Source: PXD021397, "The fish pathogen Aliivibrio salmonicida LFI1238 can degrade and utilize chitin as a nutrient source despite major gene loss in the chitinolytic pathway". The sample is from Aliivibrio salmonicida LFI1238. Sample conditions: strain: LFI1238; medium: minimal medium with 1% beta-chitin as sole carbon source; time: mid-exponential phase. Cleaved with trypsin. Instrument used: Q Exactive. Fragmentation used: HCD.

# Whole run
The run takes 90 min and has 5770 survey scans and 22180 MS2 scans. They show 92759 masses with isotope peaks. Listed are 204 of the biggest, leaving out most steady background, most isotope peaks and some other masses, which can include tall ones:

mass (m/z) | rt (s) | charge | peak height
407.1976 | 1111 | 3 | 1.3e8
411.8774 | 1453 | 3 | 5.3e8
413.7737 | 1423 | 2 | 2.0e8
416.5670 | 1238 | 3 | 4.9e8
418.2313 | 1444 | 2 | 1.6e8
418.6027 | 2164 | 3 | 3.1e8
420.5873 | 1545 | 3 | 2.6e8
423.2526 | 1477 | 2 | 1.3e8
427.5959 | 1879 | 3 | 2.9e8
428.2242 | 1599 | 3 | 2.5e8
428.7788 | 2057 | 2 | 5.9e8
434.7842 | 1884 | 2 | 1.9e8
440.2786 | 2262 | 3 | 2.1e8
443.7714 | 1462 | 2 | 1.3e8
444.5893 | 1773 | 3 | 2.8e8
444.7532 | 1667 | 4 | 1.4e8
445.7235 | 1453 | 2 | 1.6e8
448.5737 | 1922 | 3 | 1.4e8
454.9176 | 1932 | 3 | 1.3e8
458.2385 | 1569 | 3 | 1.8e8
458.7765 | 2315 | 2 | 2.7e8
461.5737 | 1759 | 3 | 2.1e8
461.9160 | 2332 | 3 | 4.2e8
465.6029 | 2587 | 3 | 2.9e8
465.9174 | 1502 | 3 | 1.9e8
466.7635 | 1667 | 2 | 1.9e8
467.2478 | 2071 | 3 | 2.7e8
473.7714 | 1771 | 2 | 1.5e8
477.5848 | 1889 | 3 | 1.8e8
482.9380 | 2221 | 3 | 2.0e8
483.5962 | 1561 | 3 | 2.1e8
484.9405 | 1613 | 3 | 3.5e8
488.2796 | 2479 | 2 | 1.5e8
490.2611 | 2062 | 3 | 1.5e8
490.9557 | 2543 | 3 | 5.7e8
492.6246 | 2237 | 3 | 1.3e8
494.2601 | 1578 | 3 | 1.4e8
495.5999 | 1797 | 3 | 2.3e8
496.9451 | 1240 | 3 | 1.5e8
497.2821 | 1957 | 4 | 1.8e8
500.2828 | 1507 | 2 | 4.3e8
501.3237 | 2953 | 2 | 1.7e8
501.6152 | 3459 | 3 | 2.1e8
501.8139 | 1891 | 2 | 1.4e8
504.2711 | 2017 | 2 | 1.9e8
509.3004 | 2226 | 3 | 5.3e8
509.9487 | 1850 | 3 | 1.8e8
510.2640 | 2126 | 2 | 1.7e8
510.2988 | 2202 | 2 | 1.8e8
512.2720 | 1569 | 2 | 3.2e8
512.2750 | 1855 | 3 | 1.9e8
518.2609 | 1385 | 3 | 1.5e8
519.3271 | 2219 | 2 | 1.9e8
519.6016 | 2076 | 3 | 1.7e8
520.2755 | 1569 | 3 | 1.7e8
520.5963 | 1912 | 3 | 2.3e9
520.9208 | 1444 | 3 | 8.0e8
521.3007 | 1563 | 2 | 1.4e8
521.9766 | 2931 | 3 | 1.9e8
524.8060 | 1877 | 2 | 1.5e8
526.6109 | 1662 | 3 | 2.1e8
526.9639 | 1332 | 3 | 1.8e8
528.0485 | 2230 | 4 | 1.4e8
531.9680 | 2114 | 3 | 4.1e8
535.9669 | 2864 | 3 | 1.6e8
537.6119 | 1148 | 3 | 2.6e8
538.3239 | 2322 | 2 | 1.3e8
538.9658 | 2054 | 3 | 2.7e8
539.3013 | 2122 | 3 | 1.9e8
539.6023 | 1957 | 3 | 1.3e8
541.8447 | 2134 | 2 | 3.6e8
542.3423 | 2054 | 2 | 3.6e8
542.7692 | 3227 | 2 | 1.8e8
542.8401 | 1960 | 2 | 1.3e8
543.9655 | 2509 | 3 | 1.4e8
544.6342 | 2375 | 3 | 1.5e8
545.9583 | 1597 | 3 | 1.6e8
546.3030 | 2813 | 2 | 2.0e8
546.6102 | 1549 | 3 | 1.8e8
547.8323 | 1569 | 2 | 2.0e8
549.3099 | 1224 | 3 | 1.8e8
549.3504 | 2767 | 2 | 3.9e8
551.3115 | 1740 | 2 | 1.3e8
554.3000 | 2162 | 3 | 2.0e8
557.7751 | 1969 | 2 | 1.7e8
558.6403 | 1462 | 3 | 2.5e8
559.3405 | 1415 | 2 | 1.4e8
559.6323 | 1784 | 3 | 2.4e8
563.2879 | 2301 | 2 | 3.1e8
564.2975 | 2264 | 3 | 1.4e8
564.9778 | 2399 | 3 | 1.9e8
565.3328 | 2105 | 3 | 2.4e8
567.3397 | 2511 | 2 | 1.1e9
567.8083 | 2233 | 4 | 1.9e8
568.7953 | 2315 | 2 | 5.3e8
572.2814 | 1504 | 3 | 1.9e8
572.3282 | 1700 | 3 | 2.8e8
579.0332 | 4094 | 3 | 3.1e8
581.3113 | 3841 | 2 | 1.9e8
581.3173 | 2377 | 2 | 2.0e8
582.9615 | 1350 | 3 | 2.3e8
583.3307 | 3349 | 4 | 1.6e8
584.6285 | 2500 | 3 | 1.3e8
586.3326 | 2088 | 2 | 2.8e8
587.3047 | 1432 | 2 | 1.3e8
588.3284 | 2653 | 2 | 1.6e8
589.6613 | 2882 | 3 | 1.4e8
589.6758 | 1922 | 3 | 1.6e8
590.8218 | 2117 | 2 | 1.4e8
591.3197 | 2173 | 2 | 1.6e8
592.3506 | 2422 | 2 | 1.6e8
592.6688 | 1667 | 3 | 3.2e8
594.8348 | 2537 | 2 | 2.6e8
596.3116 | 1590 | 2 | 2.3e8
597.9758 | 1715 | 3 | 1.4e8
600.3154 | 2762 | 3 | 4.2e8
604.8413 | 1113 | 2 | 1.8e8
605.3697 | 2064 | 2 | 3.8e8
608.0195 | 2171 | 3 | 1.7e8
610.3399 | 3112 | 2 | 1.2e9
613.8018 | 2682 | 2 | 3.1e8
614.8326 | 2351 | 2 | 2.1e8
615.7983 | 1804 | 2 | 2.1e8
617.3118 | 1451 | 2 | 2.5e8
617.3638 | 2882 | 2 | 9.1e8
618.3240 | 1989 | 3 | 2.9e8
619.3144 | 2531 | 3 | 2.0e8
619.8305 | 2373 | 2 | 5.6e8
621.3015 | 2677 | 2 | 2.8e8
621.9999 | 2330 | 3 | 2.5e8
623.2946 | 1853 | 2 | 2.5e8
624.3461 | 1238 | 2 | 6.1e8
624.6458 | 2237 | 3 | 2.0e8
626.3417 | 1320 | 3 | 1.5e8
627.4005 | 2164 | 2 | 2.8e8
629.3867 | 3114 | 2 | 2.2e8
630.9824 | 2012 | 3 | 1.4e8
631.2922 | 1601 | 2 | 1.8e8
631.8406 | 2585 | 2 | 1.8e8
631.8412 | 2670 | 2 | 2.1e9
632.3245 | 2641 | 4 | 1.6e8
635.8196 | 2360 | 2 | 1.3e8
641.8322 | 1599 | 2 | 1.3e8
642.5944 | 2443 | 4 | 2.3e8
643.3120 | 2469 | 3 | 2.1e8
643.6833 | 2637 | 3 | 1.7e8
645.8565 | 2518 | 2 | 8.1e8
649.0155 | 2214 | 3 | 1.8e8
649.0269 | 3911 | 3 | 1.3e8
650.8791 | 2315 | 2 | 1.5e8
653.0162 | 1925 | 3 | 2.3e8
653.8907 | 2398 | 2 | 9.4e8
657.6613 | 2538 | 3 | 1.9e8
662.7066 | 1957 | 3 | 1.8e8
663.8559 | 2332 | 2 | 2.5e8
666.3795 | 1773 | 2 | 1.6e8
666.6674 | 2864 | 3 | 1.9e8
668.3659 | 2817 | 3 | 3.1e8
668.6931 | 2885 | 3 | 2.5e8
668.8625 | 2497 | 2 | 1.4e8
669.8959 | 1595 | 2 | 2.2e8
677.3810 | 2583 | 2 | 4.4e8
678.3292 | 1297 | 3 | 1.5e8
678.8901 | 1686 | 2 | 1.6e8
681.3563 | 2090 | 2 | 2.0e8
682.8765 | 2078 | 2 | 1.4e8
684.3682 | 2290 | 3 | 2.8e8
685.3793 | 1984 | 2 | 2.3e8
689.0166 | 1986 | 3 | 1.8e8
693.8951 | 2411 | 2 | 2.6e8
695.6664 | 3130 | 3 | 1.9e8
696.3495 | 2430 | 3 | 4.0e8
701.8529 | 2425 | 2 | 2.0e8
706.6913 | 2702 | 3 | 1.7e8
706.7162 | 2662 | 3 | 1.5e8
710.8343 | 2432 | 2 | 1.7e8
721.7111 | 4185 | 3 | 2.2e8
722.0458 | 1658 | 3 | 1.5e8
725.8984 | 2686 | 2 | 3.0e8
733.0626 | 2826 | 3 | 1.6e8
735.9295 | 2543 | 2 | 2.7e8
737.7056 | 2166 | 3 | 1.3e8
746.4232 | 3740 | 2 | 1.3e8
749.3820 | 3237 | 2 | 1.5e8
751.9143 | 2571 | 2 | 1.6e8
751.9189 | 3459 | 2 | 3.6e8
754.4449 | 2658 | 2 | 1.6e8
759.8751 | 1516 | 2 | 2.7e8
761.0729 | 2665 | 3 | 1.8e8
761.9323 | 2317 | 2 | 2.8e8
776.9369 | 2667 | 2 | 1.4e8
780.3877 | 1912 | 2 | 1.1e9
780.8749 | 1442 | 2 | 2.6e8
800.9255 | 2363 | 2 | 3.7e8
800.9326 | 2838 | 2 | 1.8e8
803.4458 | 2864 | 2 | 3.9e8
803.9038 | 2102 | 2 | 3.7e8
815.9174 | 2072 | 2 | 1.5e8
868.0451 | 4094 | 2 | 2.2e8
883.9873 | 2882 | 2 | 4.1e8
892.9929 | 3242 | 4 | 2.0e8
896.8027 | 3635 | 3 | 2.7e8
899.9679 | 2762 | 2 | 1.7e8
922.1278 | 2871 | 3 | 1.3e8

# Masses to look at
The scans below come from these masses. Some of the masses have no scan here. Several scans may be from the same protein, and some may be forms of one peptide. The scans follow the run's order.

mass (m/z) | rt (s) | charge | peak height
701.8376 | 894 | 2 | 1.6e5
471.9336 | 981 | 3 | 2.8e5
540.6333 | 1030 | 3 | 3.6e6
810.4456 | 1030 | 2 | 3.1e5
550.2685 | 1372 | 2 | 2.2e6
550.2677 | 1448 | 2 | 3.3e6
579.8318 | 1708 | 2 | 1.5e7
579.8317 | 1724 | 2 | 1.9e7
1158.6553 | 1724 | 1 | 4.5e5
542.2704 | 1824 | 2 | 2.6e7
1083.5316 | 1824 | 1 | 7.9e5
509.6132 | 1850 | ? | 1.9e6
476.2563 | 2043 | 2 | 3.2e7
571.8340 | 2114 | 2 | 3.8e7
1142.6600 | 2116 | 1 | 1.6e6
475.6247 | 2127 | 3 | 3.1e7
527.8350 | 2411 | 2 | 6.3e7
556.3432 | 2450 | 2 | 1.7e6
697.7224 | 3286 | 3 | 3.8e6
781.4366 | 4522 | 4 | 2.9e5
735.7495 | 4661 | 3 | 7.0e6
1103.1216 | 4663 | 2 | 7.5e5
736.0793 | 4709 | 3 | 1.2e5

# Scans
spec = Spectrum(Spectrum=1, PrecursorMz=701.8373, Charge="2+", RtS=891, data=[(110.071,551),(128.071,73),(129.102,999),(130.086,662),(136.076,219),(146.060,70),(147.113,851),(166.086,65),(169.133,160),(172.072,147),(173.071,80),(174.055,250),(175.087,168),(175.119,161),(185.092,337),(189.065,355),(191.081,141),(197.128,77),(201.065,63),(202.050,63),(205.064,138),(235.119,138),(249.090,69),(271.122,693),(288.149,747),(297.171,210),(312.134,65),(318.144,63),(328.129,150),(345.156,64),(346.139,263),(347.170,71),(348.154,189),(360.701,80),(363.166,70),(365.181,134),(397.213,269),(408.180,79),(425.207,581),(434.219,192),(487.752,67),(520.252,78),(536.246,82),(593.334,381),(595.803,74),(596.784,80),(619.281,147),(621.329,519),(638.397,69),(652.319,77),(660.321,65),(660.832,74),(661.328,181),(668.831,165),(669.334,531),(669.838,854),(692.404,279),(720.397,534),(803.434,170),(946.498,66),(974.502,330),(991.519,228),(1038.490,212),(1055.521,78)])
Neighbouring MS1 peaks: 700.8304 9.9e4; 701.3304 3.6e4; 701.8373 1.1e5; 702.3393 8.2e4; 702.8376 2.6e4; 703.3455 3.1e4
Peak labels: none made
Assignment: unidentified

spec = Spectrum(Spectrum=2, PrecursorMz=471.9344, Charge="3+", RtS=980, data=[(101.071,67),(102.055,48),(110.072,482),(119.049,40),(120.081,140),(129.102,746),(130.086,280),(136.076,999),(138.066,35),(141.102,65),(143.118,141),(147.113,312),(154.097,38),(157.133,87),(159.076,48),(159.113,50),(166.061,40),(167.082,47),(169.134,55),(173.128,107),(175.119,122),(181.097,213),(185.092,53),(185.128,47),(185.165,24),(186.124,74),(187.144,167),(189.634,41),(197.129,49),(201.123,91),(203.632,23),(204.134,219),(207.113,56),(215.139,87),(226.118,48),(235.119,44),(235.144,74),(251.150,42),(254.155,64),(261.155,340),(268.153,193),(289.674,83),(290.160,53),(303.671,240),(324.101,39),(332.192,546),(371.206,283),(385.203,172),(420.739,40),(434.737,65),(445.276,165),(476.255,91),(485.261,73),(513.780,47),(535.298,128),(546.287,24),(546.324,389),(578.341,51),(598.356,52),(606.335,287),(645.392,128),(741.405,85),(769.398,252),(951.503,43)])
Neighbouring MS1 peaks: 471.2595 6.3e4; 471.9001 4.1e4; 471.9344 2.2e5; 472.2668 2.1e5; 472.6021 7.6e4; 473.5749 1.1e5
Peak labels: none made
Assignment: unknown

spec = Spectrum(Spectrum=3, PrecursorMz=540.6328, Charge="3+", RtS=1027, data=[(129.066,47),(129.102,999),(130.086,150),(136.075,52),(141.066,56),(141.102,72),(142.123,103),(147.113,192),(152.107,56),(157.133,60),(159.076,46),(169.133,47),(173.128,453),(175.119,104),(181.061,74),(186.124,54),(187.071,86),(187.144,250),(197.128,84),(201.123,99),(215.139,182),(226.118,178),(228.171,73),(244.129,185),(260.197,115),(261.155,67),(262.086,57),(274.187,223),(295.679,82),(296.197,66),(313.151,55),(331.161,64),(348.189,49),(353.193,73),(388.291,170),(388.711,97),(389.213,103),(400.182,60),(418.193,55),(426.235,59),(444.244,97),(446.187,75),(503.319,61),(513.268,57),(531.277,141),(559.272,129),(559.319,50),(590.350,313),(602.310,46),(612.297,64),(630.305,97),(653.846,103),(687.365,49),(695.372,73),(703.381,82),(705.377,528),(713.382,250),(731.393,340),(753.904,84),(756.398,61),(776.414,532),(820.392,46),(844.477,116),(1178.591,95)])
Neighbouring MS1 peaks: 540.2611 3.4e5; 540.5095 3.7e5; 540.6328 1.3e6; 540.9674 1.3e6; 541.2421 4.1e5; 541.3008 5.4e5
Peak labels: 129.10 y1-18 | 776.41 y7 | 705.38 y6 | 173.13 int(TV-28) | 731.39 b7 | 590.35 y5 | 187.14 a2 | 713.38 b7-18 | 147.11 y1 | 244.13 int(KD) | 215.14 b2 | 388.29 y3 | 130.09 y1-17 | 844.48 b8 | 260.20 y2 | 653.85 y12^2 | 201.12 int(TV) | 444.24 int(TVKD) | 388.71 y7^2 | 1178.59 y11 | 187.07 int(AD) | 197.13 b2-18 | 753.90 y14^2 | 295.68 y5^2 | 703.38 y13^2 | 446.19 int(DSDK) | 353.19 y6^2 | 228.17 int(VK) | 296.20 b3-18 | 331.16 int(KDS) | 503.32 y4 | 418.19 int(KDSS) | 313.15 int(KDS-18) | 687.37 y6-18 | 159.08 int(AD-28)
Assignment: LTVKDSSLADSDKLK
Match probability: 0.99
Also possible: none found

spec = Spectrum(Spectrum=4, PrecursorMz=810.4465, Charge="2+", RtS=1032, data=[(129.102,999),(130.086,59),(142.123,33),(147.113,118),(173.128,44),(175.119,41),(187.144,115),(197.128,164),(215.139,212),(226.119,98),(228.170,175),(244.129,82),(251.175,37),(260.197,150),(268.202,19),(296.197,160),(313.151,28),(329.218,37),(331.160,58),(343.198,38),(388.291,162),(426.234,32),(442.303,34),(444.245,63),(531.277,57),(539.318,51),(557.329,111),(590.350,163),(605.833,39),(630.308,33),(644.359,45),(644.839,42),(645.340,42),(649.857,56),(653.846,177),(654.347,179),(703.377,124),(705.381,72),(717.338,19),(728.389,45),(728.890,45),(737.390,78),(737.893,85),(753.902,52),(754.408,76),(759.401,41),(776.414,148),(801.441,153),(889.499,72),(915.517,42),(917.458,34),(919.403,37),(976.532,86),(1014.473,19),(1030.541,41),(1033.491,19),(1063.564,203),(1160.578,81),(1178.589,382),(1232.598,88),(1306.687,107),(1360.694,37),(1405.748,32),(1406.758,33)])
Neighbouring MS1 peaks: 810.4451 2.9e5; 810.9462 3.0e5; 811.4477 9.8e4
Same neutral mass as scan 3, in a different charge state and at about the same time. The peaks in common include that scan's y3, y5, y6, y7, y11, y12^2, y13^2 and y14^2.
Peak labels: 129.10 y1-18 | 1178.59 y11 | 215.14 b2 | 1063.56 y10 | 654.35 y12^2 iso1 | 653.85 y12^2 | 228.17 int(VK) | 197.13 b2-18 | 590.35 y5 | 388.29 y3 | 296.20 b3-18 | 801.44 precursor-18^2 | 260.20 y2 | 776.41 y7 | 703.38 y13^2 | 147.11 y1 | 187.14 a2 | 557.33 b5 | 1306.69 y12 | 1232.60 b12 | 976.53 y9 | 737.89 b14^2 iso1 | 244.13 int(KD) | 1160.58 y11-18 | 737.39 b14^2 | 754.41 y14^2 iso1 | 705.38 y6 | 889.50 y8 | 444.25 int(TVKD) | 130.09 y1-17 | 331.16 int(KDS) | 753.90 y14^2 | 539.32 b5-18 | 728.39 b14-18^2 | 728.89 b14-18^2 iso1 | 644.36 b6 | 915.52 b9 | 645.34 y12-18^2 iso1 | 644.84 y12-18^2 | 1030.54 b10 | 343.20 int(VKD) | 329.22 int(TVK) | 1360.69 b13 | 442.30 b4 | 1406.76 y13 iso1 | 1405.75 y13 | 313.15 int(KDS-18)
Assignment: LTVKDSSLADSDKLK
Match probability: 0.99
Also possible: none found

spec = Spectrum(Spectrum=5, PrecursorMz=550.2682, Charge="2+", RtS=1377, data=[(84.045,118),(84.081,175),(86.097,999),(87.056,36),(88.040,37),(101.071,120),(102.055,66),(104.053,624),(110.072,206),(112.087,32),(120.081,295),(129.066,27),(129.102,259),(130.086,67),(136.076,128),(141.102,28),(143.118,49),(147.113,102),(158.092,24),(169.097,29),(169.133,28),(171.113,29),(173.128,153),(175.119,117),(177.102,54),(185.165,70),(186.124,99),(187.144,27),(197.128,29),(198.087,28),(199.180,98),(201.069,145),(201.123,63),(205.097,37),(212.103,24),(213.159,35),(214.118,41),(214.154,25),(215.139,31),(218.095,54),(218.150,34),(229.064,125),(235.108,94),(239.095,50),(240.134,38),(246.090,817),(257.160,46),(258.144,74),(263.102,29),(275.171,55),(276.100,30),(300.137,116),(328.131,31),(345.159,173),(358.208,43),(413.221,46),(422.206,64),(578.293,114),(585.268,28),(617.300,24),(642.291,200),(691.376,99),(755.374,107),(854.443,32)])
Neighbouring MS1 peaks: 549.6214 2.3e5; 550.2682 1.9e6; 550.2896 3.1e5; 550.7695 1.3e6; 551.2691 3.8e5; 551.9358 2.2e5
Peak labels: 86.10 imm. L/I | 246.09 b2 | 104.05 imm. M | 129.10 y1-18 | 642.29 y5 | 84.08 imm. K-17 | 345.16 b3 | 136.08 imm. Y | 229.06 b2-17 | 101.07 imm. Q | 84.05 imm. Q-17 | 578.29 y5-64 | 755.37 y6 | 147.11 y1 | 186.12 int(NV-28) | 691.38 y6-64 | 258.14 y2-17 | 185.17 int(VL-28) | 130.09 y1-17 | 422.21 y3 | 275.17 y2 | 218.10 a2 | 143.12 int(LG-28) | 257.16 y2-18 | 358.21 y3-64 | 214.12 int(NV) | 87.06 imm. N | 213.16 int(VL) | 854.44 y7 | 328.13 b3-17 | 276.10 int(M(+15.99)Q) | 171.11 int(LG) | 585.27 y4
Assignment: MNVLGYM(+15.99)QK
Match probability: 0.99
Also possible: none found

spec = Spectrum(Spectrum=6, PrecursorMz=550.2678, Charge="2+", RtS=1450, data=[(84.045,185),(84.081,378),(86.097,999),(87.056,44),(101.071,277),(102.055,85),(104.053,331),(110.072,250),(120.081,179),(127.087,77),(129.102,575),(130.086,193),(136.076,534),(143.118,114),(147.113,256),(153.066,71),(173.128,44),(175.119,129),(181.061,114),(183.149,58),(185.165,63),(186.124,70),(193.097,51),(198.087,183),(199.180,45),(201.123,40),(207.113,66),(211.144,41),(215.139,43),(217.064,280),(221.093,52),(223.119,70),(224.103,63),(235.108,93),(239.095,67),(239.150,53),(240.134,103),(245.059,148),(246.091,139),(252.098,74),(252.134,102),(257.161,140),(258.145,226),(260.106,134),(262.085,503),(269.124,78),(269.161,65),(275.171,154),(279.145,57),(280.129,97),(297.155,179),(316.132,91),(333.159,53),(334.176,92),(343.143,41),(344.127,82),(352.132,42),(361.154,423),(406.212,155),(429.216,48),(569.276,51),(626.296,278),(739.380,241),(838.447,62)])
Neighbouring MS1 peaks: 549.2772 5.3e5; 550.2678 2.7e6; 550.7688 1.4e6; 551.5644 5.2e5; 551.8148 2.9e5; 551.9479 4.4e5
Peak labels: 86.10 imm. L/I | 129.10 y1-18 | 136.08 imm. Y | 262.09 b2 | 361.15 b3 | 84.08 imm. K-17 | 104.05 imm. M | 626.30 y5 | 101.07 imm. Q | 147.11 y1 | 739.38 y6 | 258.15 y2-17 | 130.09 y1-17 | 84.05 imm. Q-17 | 198.09 b2-64 | 297.16 b3-64 | 406.21 y3 | 275.17 y2 | 245.06 b2-17 | 257.16 y2-18 | 260.11 int(MQ) | 334.18 int(LGY) | 344.13 b3-17 | 838.45 y7 | 333.16 a3 | 221.09 int(GY) | 569.28 y4 | 193.10 int(GY-28) | 87.06 imm. N | 352.13 int(GYM) | 343.14 b3-18
Assignment: M(+15.99)NVLGYMQK
Match probability: 0.99
Also possible: none found

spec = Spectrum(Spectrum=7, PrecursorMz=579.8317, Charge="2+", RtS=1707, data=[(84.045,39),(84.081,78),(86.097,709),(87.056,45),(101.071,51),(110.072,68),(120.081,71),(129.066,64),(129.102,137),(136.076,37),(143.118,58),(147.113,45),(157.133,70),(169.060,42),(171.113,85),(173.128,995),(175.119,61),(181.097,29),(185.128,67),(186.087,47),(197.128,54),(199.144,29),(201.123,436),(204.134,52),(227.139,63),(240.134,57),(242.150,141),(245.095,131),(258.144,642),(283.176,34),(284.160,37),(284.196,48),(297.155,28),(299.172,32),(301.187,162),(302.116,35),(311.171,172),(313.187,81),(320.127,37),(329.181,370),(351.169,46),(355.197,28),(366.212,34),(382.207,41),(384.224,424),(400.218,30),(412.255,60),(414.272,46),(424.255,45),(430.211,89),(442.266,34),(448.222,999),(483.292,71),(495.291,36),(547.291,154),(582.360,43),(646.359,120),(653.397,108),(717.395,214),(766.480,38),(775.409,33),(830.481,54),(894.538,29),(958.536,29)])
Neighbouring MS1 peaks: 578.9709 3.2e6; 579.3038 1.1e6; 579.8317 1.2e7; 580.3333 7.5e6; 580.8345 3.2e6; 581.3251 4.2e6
Peak labels: 448.22 y4 | 173.13 a2 | 86.10 imm. L/I | 258.14 b3 | 201.12 b2 | 384.22 y4-64 | 329.18 b4 | 717.40 y7 | 311.17 b4-18 | 301.19 a4 | 547.29 y5 | 242.15 int(LGA) | 129.10 y1-18 | 245.10 int(PM(+15.99)) | 646.36 y6 | 653.40 y7-64 | 430.21 y4-18 | 171.11 int(LG) | 313.19 int(GAIA) | 84.08 imm. K-17 | 483.29 y5-64 | 157.13 int(AI-28) | 185.13 int(AI) | 129.07 int(GA) | 143.12 int(LG-28) | 240.13 b3-18 | 830.48 y8 | 197.13 int(VP) | 204.13 y2 | 101.07 int(GA-28) | 284.20 int(IAV) | 351.17 y3 | 414.27 a5 | 424.26 b5-18 | 147.11 y1 | 582.36 y6-64 | 766.48 y8-64 | 495.29 b6-18 | 302.12 int(PM(+15.99)G) | 442.27 b5 | 958.54 y10 | 199.14 int(VV) | 894.54 y10-64
Assignment: SLGAIAVVPM(+15.99)GK
Match probability: 0.99
Also possible: none found

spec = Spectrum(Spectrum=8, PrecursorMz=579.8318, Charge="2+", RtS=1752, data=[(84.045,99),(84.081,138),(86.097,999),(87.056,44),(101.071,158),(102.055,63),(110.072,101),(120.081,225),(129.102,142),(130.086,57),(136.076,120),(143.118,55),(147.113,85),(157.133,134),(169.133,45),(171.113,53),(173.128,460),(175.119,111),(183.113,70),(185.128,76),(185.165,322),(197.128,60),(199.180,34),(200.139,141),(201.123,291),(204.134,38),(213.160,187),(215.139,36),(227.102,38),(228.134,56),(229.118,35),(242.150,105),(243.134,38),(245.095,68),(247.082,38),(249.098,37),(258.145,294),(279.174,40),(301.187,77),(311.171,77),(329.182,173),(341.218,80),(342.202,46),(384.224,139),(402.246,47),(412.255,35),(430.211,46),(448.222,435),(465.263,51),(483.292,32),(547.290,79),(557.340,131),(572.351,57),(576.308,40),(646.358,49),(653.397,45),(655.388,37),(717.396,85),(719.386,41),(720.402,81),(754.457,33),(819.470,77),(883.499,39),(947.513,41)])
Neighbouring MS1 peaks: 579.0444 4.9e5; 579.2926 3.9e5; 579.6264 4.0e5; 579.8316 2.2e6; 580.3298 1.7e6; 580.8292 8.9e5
Same precursor as scan 7. Recurring here: scan 7's b3, b4, y1, y2, y4, y5, y6 and y7.
Peak labels: 86.10 imm. L/I | 173.13 a2 | 448.22 y4 | 258.15 b3 | 201.12 b2 | 329.18 b4 | 129.10 y1-18 | 384.22 y4-64 | 84.08 imm. K-17 | 157.13 int(AI-28) | 242.15 int(LGA) | 147.11 y1 | 717.40 y7 | 547.29 y5 | 301.19 a4 | 311.17 b4-18 | 185.13 int(AI) | 183.11 b2-18 | 245.10 int(PM(+15.99)) | 197.13 int(VP) | 130.09 y1-17 | 143.12 int(LG-28) | 171.11 int(LG) | 646.36 y6 | 430.21 y4-18 | 653.40 y7-64 | 169.13 int(VP-28) | 204.13 y2 | 483.29 y5-64
Assignment: SLGAIAVVPM(+15.99)GK
Match probability: 0.99
Also possible: none found
Probably mixed in: VLQVYPATIR (2+), giving 175.12 y1 | 213.16 b2 | 341.22 b3 | 557.34 y5 | 720.40 y6 | 819.47 y7

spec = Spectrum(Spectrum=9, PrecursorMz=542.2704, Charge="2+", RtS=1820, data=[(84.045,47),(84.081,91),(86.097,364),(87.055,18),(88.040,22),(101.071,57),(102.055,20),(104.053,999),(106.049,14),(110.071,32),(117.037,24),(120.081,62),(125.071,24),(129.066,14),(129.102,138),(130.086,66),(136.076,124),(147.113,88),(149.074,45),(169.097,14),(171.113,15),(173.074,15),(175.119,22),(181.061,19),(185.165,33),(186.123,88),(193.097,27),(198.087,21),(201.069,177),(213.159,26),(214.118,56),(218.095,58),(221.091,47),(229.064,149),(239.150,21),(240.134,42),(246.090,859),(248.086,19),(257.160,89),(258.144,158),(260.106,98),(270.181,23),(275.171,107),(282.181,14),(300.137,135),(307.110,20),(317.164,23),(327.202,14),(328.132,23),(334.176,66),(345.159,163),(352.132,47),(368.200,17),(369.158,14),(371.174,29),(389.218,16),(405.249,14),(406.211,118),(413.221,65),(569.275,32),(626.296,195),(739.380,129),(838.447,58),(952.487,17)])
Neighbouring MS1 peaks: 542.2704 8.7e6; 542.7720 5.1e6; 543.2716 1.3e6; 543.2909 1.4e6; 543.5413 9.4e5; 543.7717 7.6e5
Against scan 6, this peptide measures about 15.99 Da lighter. Recurring here: that scan's y1, y2, y3, y4, y5, y6 and y7. Shifted by that mass: scan 6's b2 to 246.09, b3 to 345.16.
Peak labels: 104.05 imm. M | 246.09 b2 | 86.10 imm. L/I | 626.30 y5 | 345.16 b3 | 258.14 y2-17 | 229.06 b2-17 | 129.10 y1-18 | 739.38 y6 | 136.08 imm. Y | 406.21 y3 | 275.17 y2 | 260.11 int(MQ) | 84.08 imm. K-17 | 257.16 y2-18 | 147.11 y1 | 186.12 int(NV-28) | 130.09 y1-17 | 334.18 int(LGY) | 838.45 y7 | 218.10 a2 | 101.07 imm. Q | 214.12 int(NV) | 352.13 int(GYM) | 84.05 imm. Q-17 | 221.09 int(GY) | 185.17 int(VL-28) | 569.28 y4 | 193.10 int(GY-28) | 213.16 int(VL) | 328.13 b3-17 | 270.18 int(VLG) | 317.16 a3 | 87.06 imm. N | 952.49 y8 | 171.11 int(LG) | 327.20 int(NVL)
Assignment: MNVLGYMQK
Match probability: 0.99
Also possible: none found

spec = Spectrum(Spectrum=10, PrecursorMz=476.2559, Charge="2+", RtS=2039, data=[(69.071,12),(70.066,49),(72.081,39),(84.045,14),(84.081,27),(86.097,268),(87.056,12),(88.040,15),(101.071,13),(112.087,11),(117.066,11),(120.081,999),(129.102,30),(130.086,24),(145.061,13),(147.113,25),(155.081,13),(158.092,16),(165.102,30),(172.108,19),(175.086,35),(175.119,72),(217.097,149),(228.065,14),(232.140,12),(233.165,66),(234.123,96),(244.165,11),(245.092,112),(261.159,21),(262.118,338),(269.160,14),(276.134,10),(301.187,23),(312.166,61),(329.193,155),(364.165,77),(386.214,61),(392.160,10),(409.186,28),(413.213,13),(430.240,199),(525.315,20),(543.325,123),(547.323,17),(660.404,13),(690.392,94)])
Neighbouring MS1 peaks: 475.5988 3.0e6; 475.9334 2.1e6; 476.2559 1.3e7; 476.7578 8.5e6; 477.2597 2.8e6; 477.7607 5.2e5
Peak labels: 120.08 imm. F | 262.12 b2 | 86.10 imm. L/I | 430.24 y4 | 329.19 y3 | 543.33 y5 | 245.09 b2-17 | 234.12 a2 | 690.39 y6 | 175.12 y1 | 233.17 int(FL-28) | 312.17 y3-17 | 70.07 imm. P | 409.19 b3 | 261.16 int(FL) | 525.32 y5-18 | 158.09 y1-17 | 155.08 int(PG) | 413.21 y4-17 | 87.06 imm. N | 232.14 y2 | 112.09 imm. R-17 | 392.16 b3-17
Assignment: FNFLTPGR
Match probability: 0.99
Also possible: none found

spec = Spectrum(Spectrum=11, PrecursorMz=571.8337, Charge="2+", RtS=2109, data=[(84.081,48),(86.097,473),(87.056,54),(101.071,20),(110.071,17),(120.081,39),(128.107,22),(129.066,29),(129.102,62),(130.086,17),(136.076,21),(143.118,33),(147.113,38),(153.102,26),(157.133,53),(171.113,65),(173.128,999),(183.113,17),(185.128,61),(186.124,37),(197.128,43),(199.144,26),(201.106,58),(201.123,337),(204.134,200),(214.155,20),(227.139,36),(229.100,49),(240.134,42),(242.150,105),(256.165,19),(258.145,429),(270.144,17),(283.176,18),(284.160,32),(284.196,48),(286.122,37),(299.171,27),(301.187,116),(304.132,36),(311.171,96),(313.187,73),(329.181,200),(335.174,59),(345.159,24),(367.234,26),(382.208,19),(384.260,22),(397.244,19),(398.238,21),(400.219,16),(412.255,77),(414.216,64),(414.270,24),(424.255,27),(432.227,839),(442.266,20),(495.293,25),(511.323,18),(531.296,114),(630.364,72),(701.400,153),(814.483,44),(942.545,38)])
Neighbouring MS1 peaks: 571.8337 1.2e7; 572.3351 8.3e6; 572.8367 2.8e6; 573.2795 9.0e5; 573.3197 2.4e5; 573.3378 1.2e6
Relative to scan 7, this peptide measures about 16.00 Da lighter. Shared peaks include that scan's b2, b3, b4, b5, y1 and y2. Moved by the same mass: that scan's y3 to 335.17, y4 to 432.23, y5 to 531.30, y6 to 630.36, y7 to 701.40.
Peak labels: 173.13 a2 | 432.23 y4 | 86.10 imm. L/I | 258.15 b3 | 201.12 b2 | 204.13 y2 | 329.18 b4 | 701.40 y7 | 301.19 a4 | 531.30 y5 | 242.15 int(LGA) | 311.17 b4-18 | 313.19 int(GAIA) | 630.36 y6 | 171.11 int(LG) | 414.22 y4-18 | 129.10 y1-18 | 185.13 int(AI) | 335.17 y3 | 201.11 int(PM-28) | 157.13 int(AI-28) | 229.10 int(PM) | 284.20 int(IAV) | 84.08 imm. K-17 | 814.48 y8 | 197.13 int(VP) | 240.13 b3-18 | 942.55 y10 | 147.11 y1 | 286.12 int(PMG) | 186.12 y2-18 | 143.12 int(LG-28) | 129.07 int(GA) | 424.26 b5-18 | 367.23 int(AVVP) | 199.14 int(VV) | 495.29 b6-18 | 414.27 a5 | 101.07 int(GA-28) | 442.27 b5 | 256.17 int(AIA) | 130.09 y1-17 | 183.11 b2-18
Assignment: SLGAIAVVPMGK
Match probability: 0.99
Also possible: none found

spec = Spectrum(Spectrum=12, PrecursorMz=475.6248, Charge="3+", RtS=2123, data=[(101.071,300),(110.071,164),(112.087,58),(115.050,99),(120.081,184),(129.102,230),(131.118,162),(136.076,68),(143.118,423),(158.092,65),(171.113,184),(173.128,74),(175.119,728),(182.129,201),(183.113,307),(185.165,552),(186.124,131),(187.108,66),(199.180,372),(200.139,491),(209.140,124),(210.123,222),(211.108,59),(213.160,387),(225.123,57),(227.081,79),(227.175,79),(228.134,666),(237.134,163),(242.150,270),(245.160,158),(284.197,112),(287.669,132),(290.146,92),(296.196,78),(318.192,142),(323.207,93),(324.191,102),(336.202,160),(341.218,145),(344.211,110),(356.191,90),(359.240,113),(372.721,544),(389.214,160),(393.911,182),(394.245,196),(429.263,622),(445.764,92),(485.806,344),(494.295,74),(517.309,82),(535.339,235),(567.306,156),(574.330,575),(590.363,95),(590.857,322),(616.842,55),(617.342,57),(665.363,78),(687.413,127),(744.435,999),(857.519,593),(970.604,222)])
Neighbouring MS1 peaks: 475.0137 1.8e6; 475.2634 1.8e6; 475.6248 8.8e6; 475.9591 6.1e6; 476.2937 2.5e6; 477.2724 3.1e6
Peak labels: 744.44 y7 | 175.12 y1 | 228.13 b3 | 429.26 y8^2 | 857.52 y8 | 574.33 y5 | 185.17 int(VI-28) | 372.72 y7^2 | 200.14 a3 | 143.12 int(GL-28) | 213.16 int(VI) | 199.18 int(II-28) | 485.81 y9^2 | 590.86 y11-17^2 | 101.07 imm. Q | 242.15 int(LQ) | 535.34 y10^2 | 970.60 y9 | 210.12 b3-18 | 171.11 int(GL) | 389.21 y3 | 341.22 int(LQV) | 287.67 y5^2 | 186.12 int(GK) | 687.41 y6 | 284.20 int(IIG) | 344.21 y6^2 | 115.05 b2 | 590.36 y11-18^2 | 290.15 y2 | 356.19 b4 | 517.31 y4 | 227.18 int(II) | 158.09 y1-17 | 112.09 imm. R-17
Assignment: GGLQVIIGLGKVDR
Match probability: 0.99
Also possible: none found

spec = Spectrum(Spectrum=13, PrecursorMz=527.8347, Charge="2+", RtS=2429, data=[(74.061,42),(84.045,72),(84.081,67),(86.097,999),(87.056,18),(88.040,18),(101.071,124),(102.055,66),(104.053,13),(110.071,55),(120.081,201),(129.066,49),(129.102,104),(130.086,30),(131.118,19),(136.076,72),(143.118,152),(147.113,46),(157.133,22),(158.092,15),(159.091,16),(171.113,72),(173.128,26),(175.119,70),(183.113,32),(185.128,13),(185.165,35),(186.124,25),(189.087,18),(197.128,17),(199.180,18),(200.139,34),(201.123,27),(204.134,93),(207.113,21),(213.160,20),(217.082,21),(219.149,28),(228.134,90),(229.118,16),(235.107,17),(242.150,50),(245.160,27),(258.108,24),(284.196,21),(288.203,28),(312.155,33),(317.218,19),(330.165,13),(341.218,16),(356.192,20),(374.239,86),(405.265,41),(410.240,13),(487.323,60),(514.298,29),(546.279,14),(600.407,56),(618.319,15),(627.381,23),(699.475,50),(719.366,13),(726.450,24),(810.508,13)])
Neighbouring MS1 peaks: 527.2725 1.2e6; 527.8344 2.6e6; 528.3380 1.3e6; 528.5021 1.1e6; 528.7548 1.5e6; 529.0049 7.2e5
Relative to scan 12, this peptide measures about 370.20 Da lighter. Recurring here: that scan's b3 and b4. Moved by the same mass: that scan's y4 to 147.11 (y1 here), y5 to 204.13 (y2 here), y6 to 317.22 (y3 here), y7 to 374.24 (y4 here), y8 to 487.32 (y5 here).
Peak labels: 86.10 imm. L/I | 143.12 int(GL-28) | 101.07 imm. Q | 129.10 y1-18 | 204.13 y2 | 228.13 b3 | 374.24 y4 | 171.11 int(GL) | 84.05 imm. Q-17 | 84.08 imm. K-17 | 487.32 y5 | 600.41 y6 | 242.15 int(LQ) | 699.48 y7 | 147.11 y1 | 185.17 int(VI-28) | 200.14 a3 | 130.09 y1-17 | 186.12 y2-18 | 284.20 int(IIG) | 356.19 b4 | 213.16 int(VI) | 317.22 y3 | 87.06 a2 | 341.22 int(LQV) | 810.51 y8-17
Assignment: GGLQVIIGLGK
Match probability: 0.99
Also possible: none found

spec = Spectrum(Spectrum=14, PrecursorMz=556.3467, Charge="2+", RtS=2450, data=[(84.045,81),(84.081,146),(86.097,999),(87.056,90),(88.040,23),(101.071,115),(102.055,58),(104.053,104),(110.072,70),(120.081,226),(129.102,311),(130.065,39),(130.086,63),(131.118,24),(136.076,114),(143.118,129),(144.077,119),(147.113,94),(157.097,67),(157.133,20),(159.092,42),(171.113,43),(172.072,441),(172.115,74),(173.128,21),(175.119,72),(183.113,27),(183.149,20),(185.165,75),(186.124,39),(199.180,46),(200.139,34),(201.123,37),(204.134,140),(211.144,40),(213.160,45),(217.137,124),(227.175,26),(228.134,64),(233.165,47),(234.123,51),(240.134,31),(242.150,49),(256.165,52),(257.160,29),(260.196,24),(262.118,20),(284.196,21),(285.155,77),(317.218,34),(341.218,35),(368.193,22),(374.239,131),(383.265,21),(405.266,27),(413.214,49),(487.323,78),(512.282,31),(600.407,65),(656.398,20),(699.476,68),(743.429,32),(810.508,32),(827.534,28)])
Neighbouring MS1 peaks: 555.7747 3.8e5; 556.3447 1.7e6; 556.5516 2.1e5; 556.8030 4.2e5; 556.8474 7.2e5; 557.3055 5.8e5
Relative to scan 13, the neutral mass is about 57.02 Da heavier. Recurring here: scan 13's y1, y2, y3, y4, y5, y6 and y7. Moved by the same mass: scan 13's b3 to 285.16, b4 to 413.21.
Peak labels: 86.10 imm. L/I | 172.07 b2 | 129.10 y1-18 | 84.08 imm. K-17 | 204.13 y2 | 374.24 y4 | 143.12 int(GL-28) | 144.08 a2 | 101.07 imm. Q | 147.11 y1 | 87.06 a1 | 84.05 imm. Q-17 | 487.32 y5 | 285.16 b3 | 185.17 int(VI-28) | 699.48 y7 | 600.41 y6 | 228.13 int(QV) | 130.09 y1-17 | 413.21 b4 | 242.15 int(LQ) | 199.18 int(II-28) | 213.16 int(VI) | 171.11 int(GL) | 186.12 y2-18 | 341.22 int(LQV) | 200.14 int(QV-28) | 317.22 y3 | 810.51 y8-17 | 512.28 b5 | 257.16 a3 | 827.53 y8 | 227.18 int(II) | 383.27 int(VIIG) | 284.20 int(IIG)
Assignment: (+57.02)-GGLQVIIGLGK
Match probability: 0.70
Also possible: something else (prob. 0.30)

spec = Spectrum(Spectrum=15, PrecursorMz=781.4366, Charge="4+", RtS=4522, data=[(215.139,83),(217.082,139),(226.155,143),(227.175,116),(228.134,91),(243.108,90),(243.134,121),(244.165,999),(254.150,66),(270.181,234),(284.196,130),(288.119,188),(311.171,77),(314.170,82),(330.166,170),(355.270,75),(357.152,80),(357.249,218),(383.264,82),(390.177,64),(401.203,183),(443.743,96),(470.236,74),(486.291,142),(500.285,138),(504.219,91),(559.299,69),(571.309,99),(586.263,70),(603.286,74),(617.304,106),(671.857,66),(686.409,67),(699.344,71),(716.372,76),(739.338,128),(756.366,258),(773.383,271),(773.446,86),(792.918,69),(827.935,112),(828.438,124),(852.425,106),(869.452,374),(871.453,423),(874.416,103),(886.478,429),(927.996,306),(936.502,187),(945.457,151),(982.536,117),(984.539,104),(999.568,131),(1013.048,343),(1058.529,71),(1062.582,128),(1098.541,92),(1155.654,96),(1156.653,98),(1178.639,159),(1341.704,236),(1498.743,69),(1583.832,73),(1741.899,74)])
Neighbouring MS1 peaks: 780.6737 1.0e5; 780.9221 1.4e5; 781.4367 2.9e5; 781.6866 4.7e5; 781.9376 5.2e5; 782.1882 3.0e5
Peak labels: 244.17 y2 | 886.48 b8 | 871.45 y15^2 | 869.45 b8-17 | 1013.05 y18^2 | 928.00 y16^2 | 756.37 b7-17 | 1341.70 y11 | 270.18 int(VGI) | 357.25 y3 | 288.12 int(SAE) | 936.50 y8 | 401.20 int(ISAE) | 330.17 int(TVE) | 1178.64 y10 | 226.16 y2-18 | 486.29 y4 | 999.57 b9 | 284.20 int(GII) | 1062.58 y19^2 | 828.44 y14^2 iso1 | 243.13 int(EI) | 982.54 b9-17 | 227.18 int(II) | 827.94 y14^2 | 617.30 b5 | 984.54 y17^2 | 1156.65 b11 iso1 | 1155.65 b11 | 504.22 int(NNQF) | 228.13 b2 | 243.11 int(NQ) | 773.45 y7 | 215.14 int(EI-28) | 383.26 int(VGII) | 314.17 int(AEI) | 357.15 int(NNQ) | 716.37 b6 | 470.24 b4 | 1741.90 y15 | 1583.83 y13 | 699.34 b6-17 | 686.41 y6 | 390.18 int(NQF)
Assignment: INNQFVGIIVGIISAEIYNKYSTVELPK
Match probability: 0.99
Also possible: none found

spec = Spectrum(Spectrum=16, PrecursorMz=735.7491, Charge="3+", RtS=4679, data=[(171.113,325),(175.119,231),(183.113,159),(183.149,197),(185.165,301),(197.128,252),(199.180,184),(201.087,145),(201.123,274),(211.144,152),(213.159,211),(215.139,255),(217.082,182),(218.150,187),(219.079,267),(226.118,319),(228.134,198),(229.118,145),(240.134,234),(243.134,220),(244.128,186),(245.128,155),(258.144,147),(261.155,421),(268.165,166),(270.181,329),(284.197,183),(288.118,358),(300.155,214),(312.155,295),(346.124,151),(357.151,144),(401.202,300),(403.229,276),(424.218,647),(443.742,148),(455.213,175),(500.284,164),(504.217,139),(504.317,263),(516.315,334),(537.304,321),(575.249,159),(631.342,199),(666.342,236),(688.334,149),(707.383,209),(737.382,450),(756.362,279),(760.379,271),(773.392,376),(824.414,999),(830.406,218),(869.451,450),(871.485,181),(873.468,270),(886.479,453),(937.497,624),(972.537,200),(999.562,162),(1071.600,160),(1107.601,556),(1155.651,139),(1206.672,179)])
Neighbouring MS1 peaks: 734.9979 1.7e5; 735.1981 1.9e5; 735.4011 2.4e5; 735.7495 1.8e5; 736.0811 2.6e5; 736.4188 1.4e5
Relative to scan 15, this peptide measures about 917.49 Da lighter. Recurring here: that scan's b2, b8, b9 and b11. Moved by the same mass: that scan's y10 to 261.16 (y2 here), y11 to 424.22 (y3 here), y13 to 666.34 (y5 here), y15 to 824.41 (y7 here).
Peak labels: 824.41 y7 | 424.22 y3 | 937.50 y8 | 1107.60 y10 | 886.48 b8 | 869.45 b8-17 | 737.38 y6 | 261.16 y2 | 773.39 b7 | 288.12 int(SAE) | 270.18 int(VGI) | 537.30 y4 | 401.20 int(ISAE) | 756.36 b7-17 | 666.34 y5 | 228.13 b2 | 244.13 y2-17 | 284.20 int(GII) | 1206.67 y11 | 999.56 b9 | 357.15 int(NNQ) | 504.22 int(NNQF) | 1155.65 b11
Assignment: INNQFVGIIVGIISAEIYNK
Match probability: 0.99
Also possible: none found

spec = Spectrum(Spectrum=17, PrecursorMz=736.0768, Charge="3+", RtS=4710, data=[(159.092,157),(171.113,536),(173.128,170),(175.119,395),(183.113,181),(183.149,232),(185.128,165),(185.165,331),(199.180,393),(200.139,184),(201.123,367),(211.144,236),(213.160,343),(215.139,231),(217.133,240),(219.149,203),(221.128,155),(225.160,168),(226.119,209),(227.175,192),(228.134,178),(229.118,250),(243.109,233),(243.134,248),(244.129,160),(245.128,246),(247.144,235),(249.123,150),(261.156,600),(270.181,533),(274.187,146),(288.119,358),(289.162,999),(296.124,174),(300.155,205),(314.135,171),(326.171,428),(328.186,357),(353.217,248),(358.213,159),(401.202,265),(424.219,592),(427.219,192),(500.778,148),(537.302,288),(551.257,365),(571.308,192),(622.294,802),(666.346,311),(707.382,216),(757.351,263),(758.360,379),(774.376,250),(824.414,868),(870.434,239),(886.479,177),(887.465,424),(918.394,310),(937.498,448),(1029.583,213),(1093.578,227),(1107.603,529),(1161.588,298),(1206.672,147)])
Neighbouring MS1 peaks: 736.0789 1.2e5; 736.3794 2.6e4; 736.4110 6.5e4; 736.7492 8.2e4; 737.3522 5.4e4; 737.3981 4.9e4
Peak labels: 824.41 y7 | 261.16 y2 | 424.22 y3 | 270.18 int(VGI) | 1107.60 y10 | 937.50 y8 | 887.47 b8 | 201.12 a2 | 288.12 int(SAE) | 666.35 y5 | 537.30 y4 | 401.20 int(ISAE) | 757.35 b7-17 | 774.38 b7 | 229.12 b2 | 870.43 b8-17 | 244.13 y2-17 | 1206.67 y11
Assignment: IN(+0.98)NQFVGIIVGIISAEIYNK
Match probability: 0.40
Also possible: INN(+0.98)QFVGIIVGIISAEIYNK (prob. 0.35); INNQ(+0.98)FVGIIVGIISAEIYNK (prob. 0.25)
Localization is not certain.

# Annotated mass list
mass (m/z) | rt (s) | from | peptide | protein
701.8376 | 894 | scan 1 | not assigned | -
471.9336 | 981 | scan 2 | not assigned | -
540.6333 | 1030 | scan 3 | LTVKDSSLADSDKLK | nagE
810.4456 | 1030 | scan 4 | LTVKDSSLADSDKLK | nagE
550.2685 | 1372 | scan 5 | MNVLGYM(+15.99)QK | nagE
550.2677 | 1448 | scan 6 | M(+15.99)NVLGYMQK | nagE
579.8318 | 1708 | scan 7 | SLGAIAVVPM(+15.99)GK | nagE
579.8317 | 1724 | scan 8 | SLGAIAVVPM(+15.99)GK | nagE
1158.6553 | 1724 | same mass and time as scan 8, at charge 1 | SLGAIAVVPM(+15.99)GK | nagE
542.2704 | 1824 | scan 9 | MNVLGYMQK | nagE
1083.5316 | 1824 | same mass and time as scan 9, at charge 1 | MNVLGYMQK | nagE
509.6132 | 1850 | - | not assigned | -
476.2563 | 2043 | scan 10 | FNFLTPGR | nagE
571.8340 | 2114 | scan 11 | SLGAIAVVPMGK | nagE
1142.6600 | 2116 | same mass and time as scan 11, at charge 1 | SLGAIAVVPMGK | nagE
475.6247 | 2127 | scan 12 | GGLQVIIGLGKVDR | nagE
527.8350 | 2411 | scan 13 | GGLQVIIGLGK | nagE
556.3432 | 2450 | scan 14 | (+57.02)-GGLQVIIGLGK (uncertain) | nagE, if the peptide is right
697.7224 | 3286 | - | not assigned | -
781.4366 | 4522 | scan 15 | INNQFVGIIVGIISAEIYNKYSTVELPK | nagE
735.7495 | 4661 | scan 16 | INNQFVGIIVGIISAEIYNK | nagE
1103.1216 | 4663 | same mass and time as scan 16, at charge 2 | INNQFVGIIVGIISAEIYNK | nagE
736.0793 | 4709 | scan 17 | IN(+0.98)NQFVGIIVGIISAEIYNK (site uncertain) | nagE

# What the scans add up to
- Scans 3, 4, 5, 6, 7, 8, 9, 10, 11, 12, 13, 15, 16 and 17: 8 peptides of PTS system permease for N-acetylglucosamine and glucose (nagE, B6ERZ1). These scans cover residues 1-9, 118-145, 385-392 and 435-475 of its 486 residues. Scan 14 may belong here too.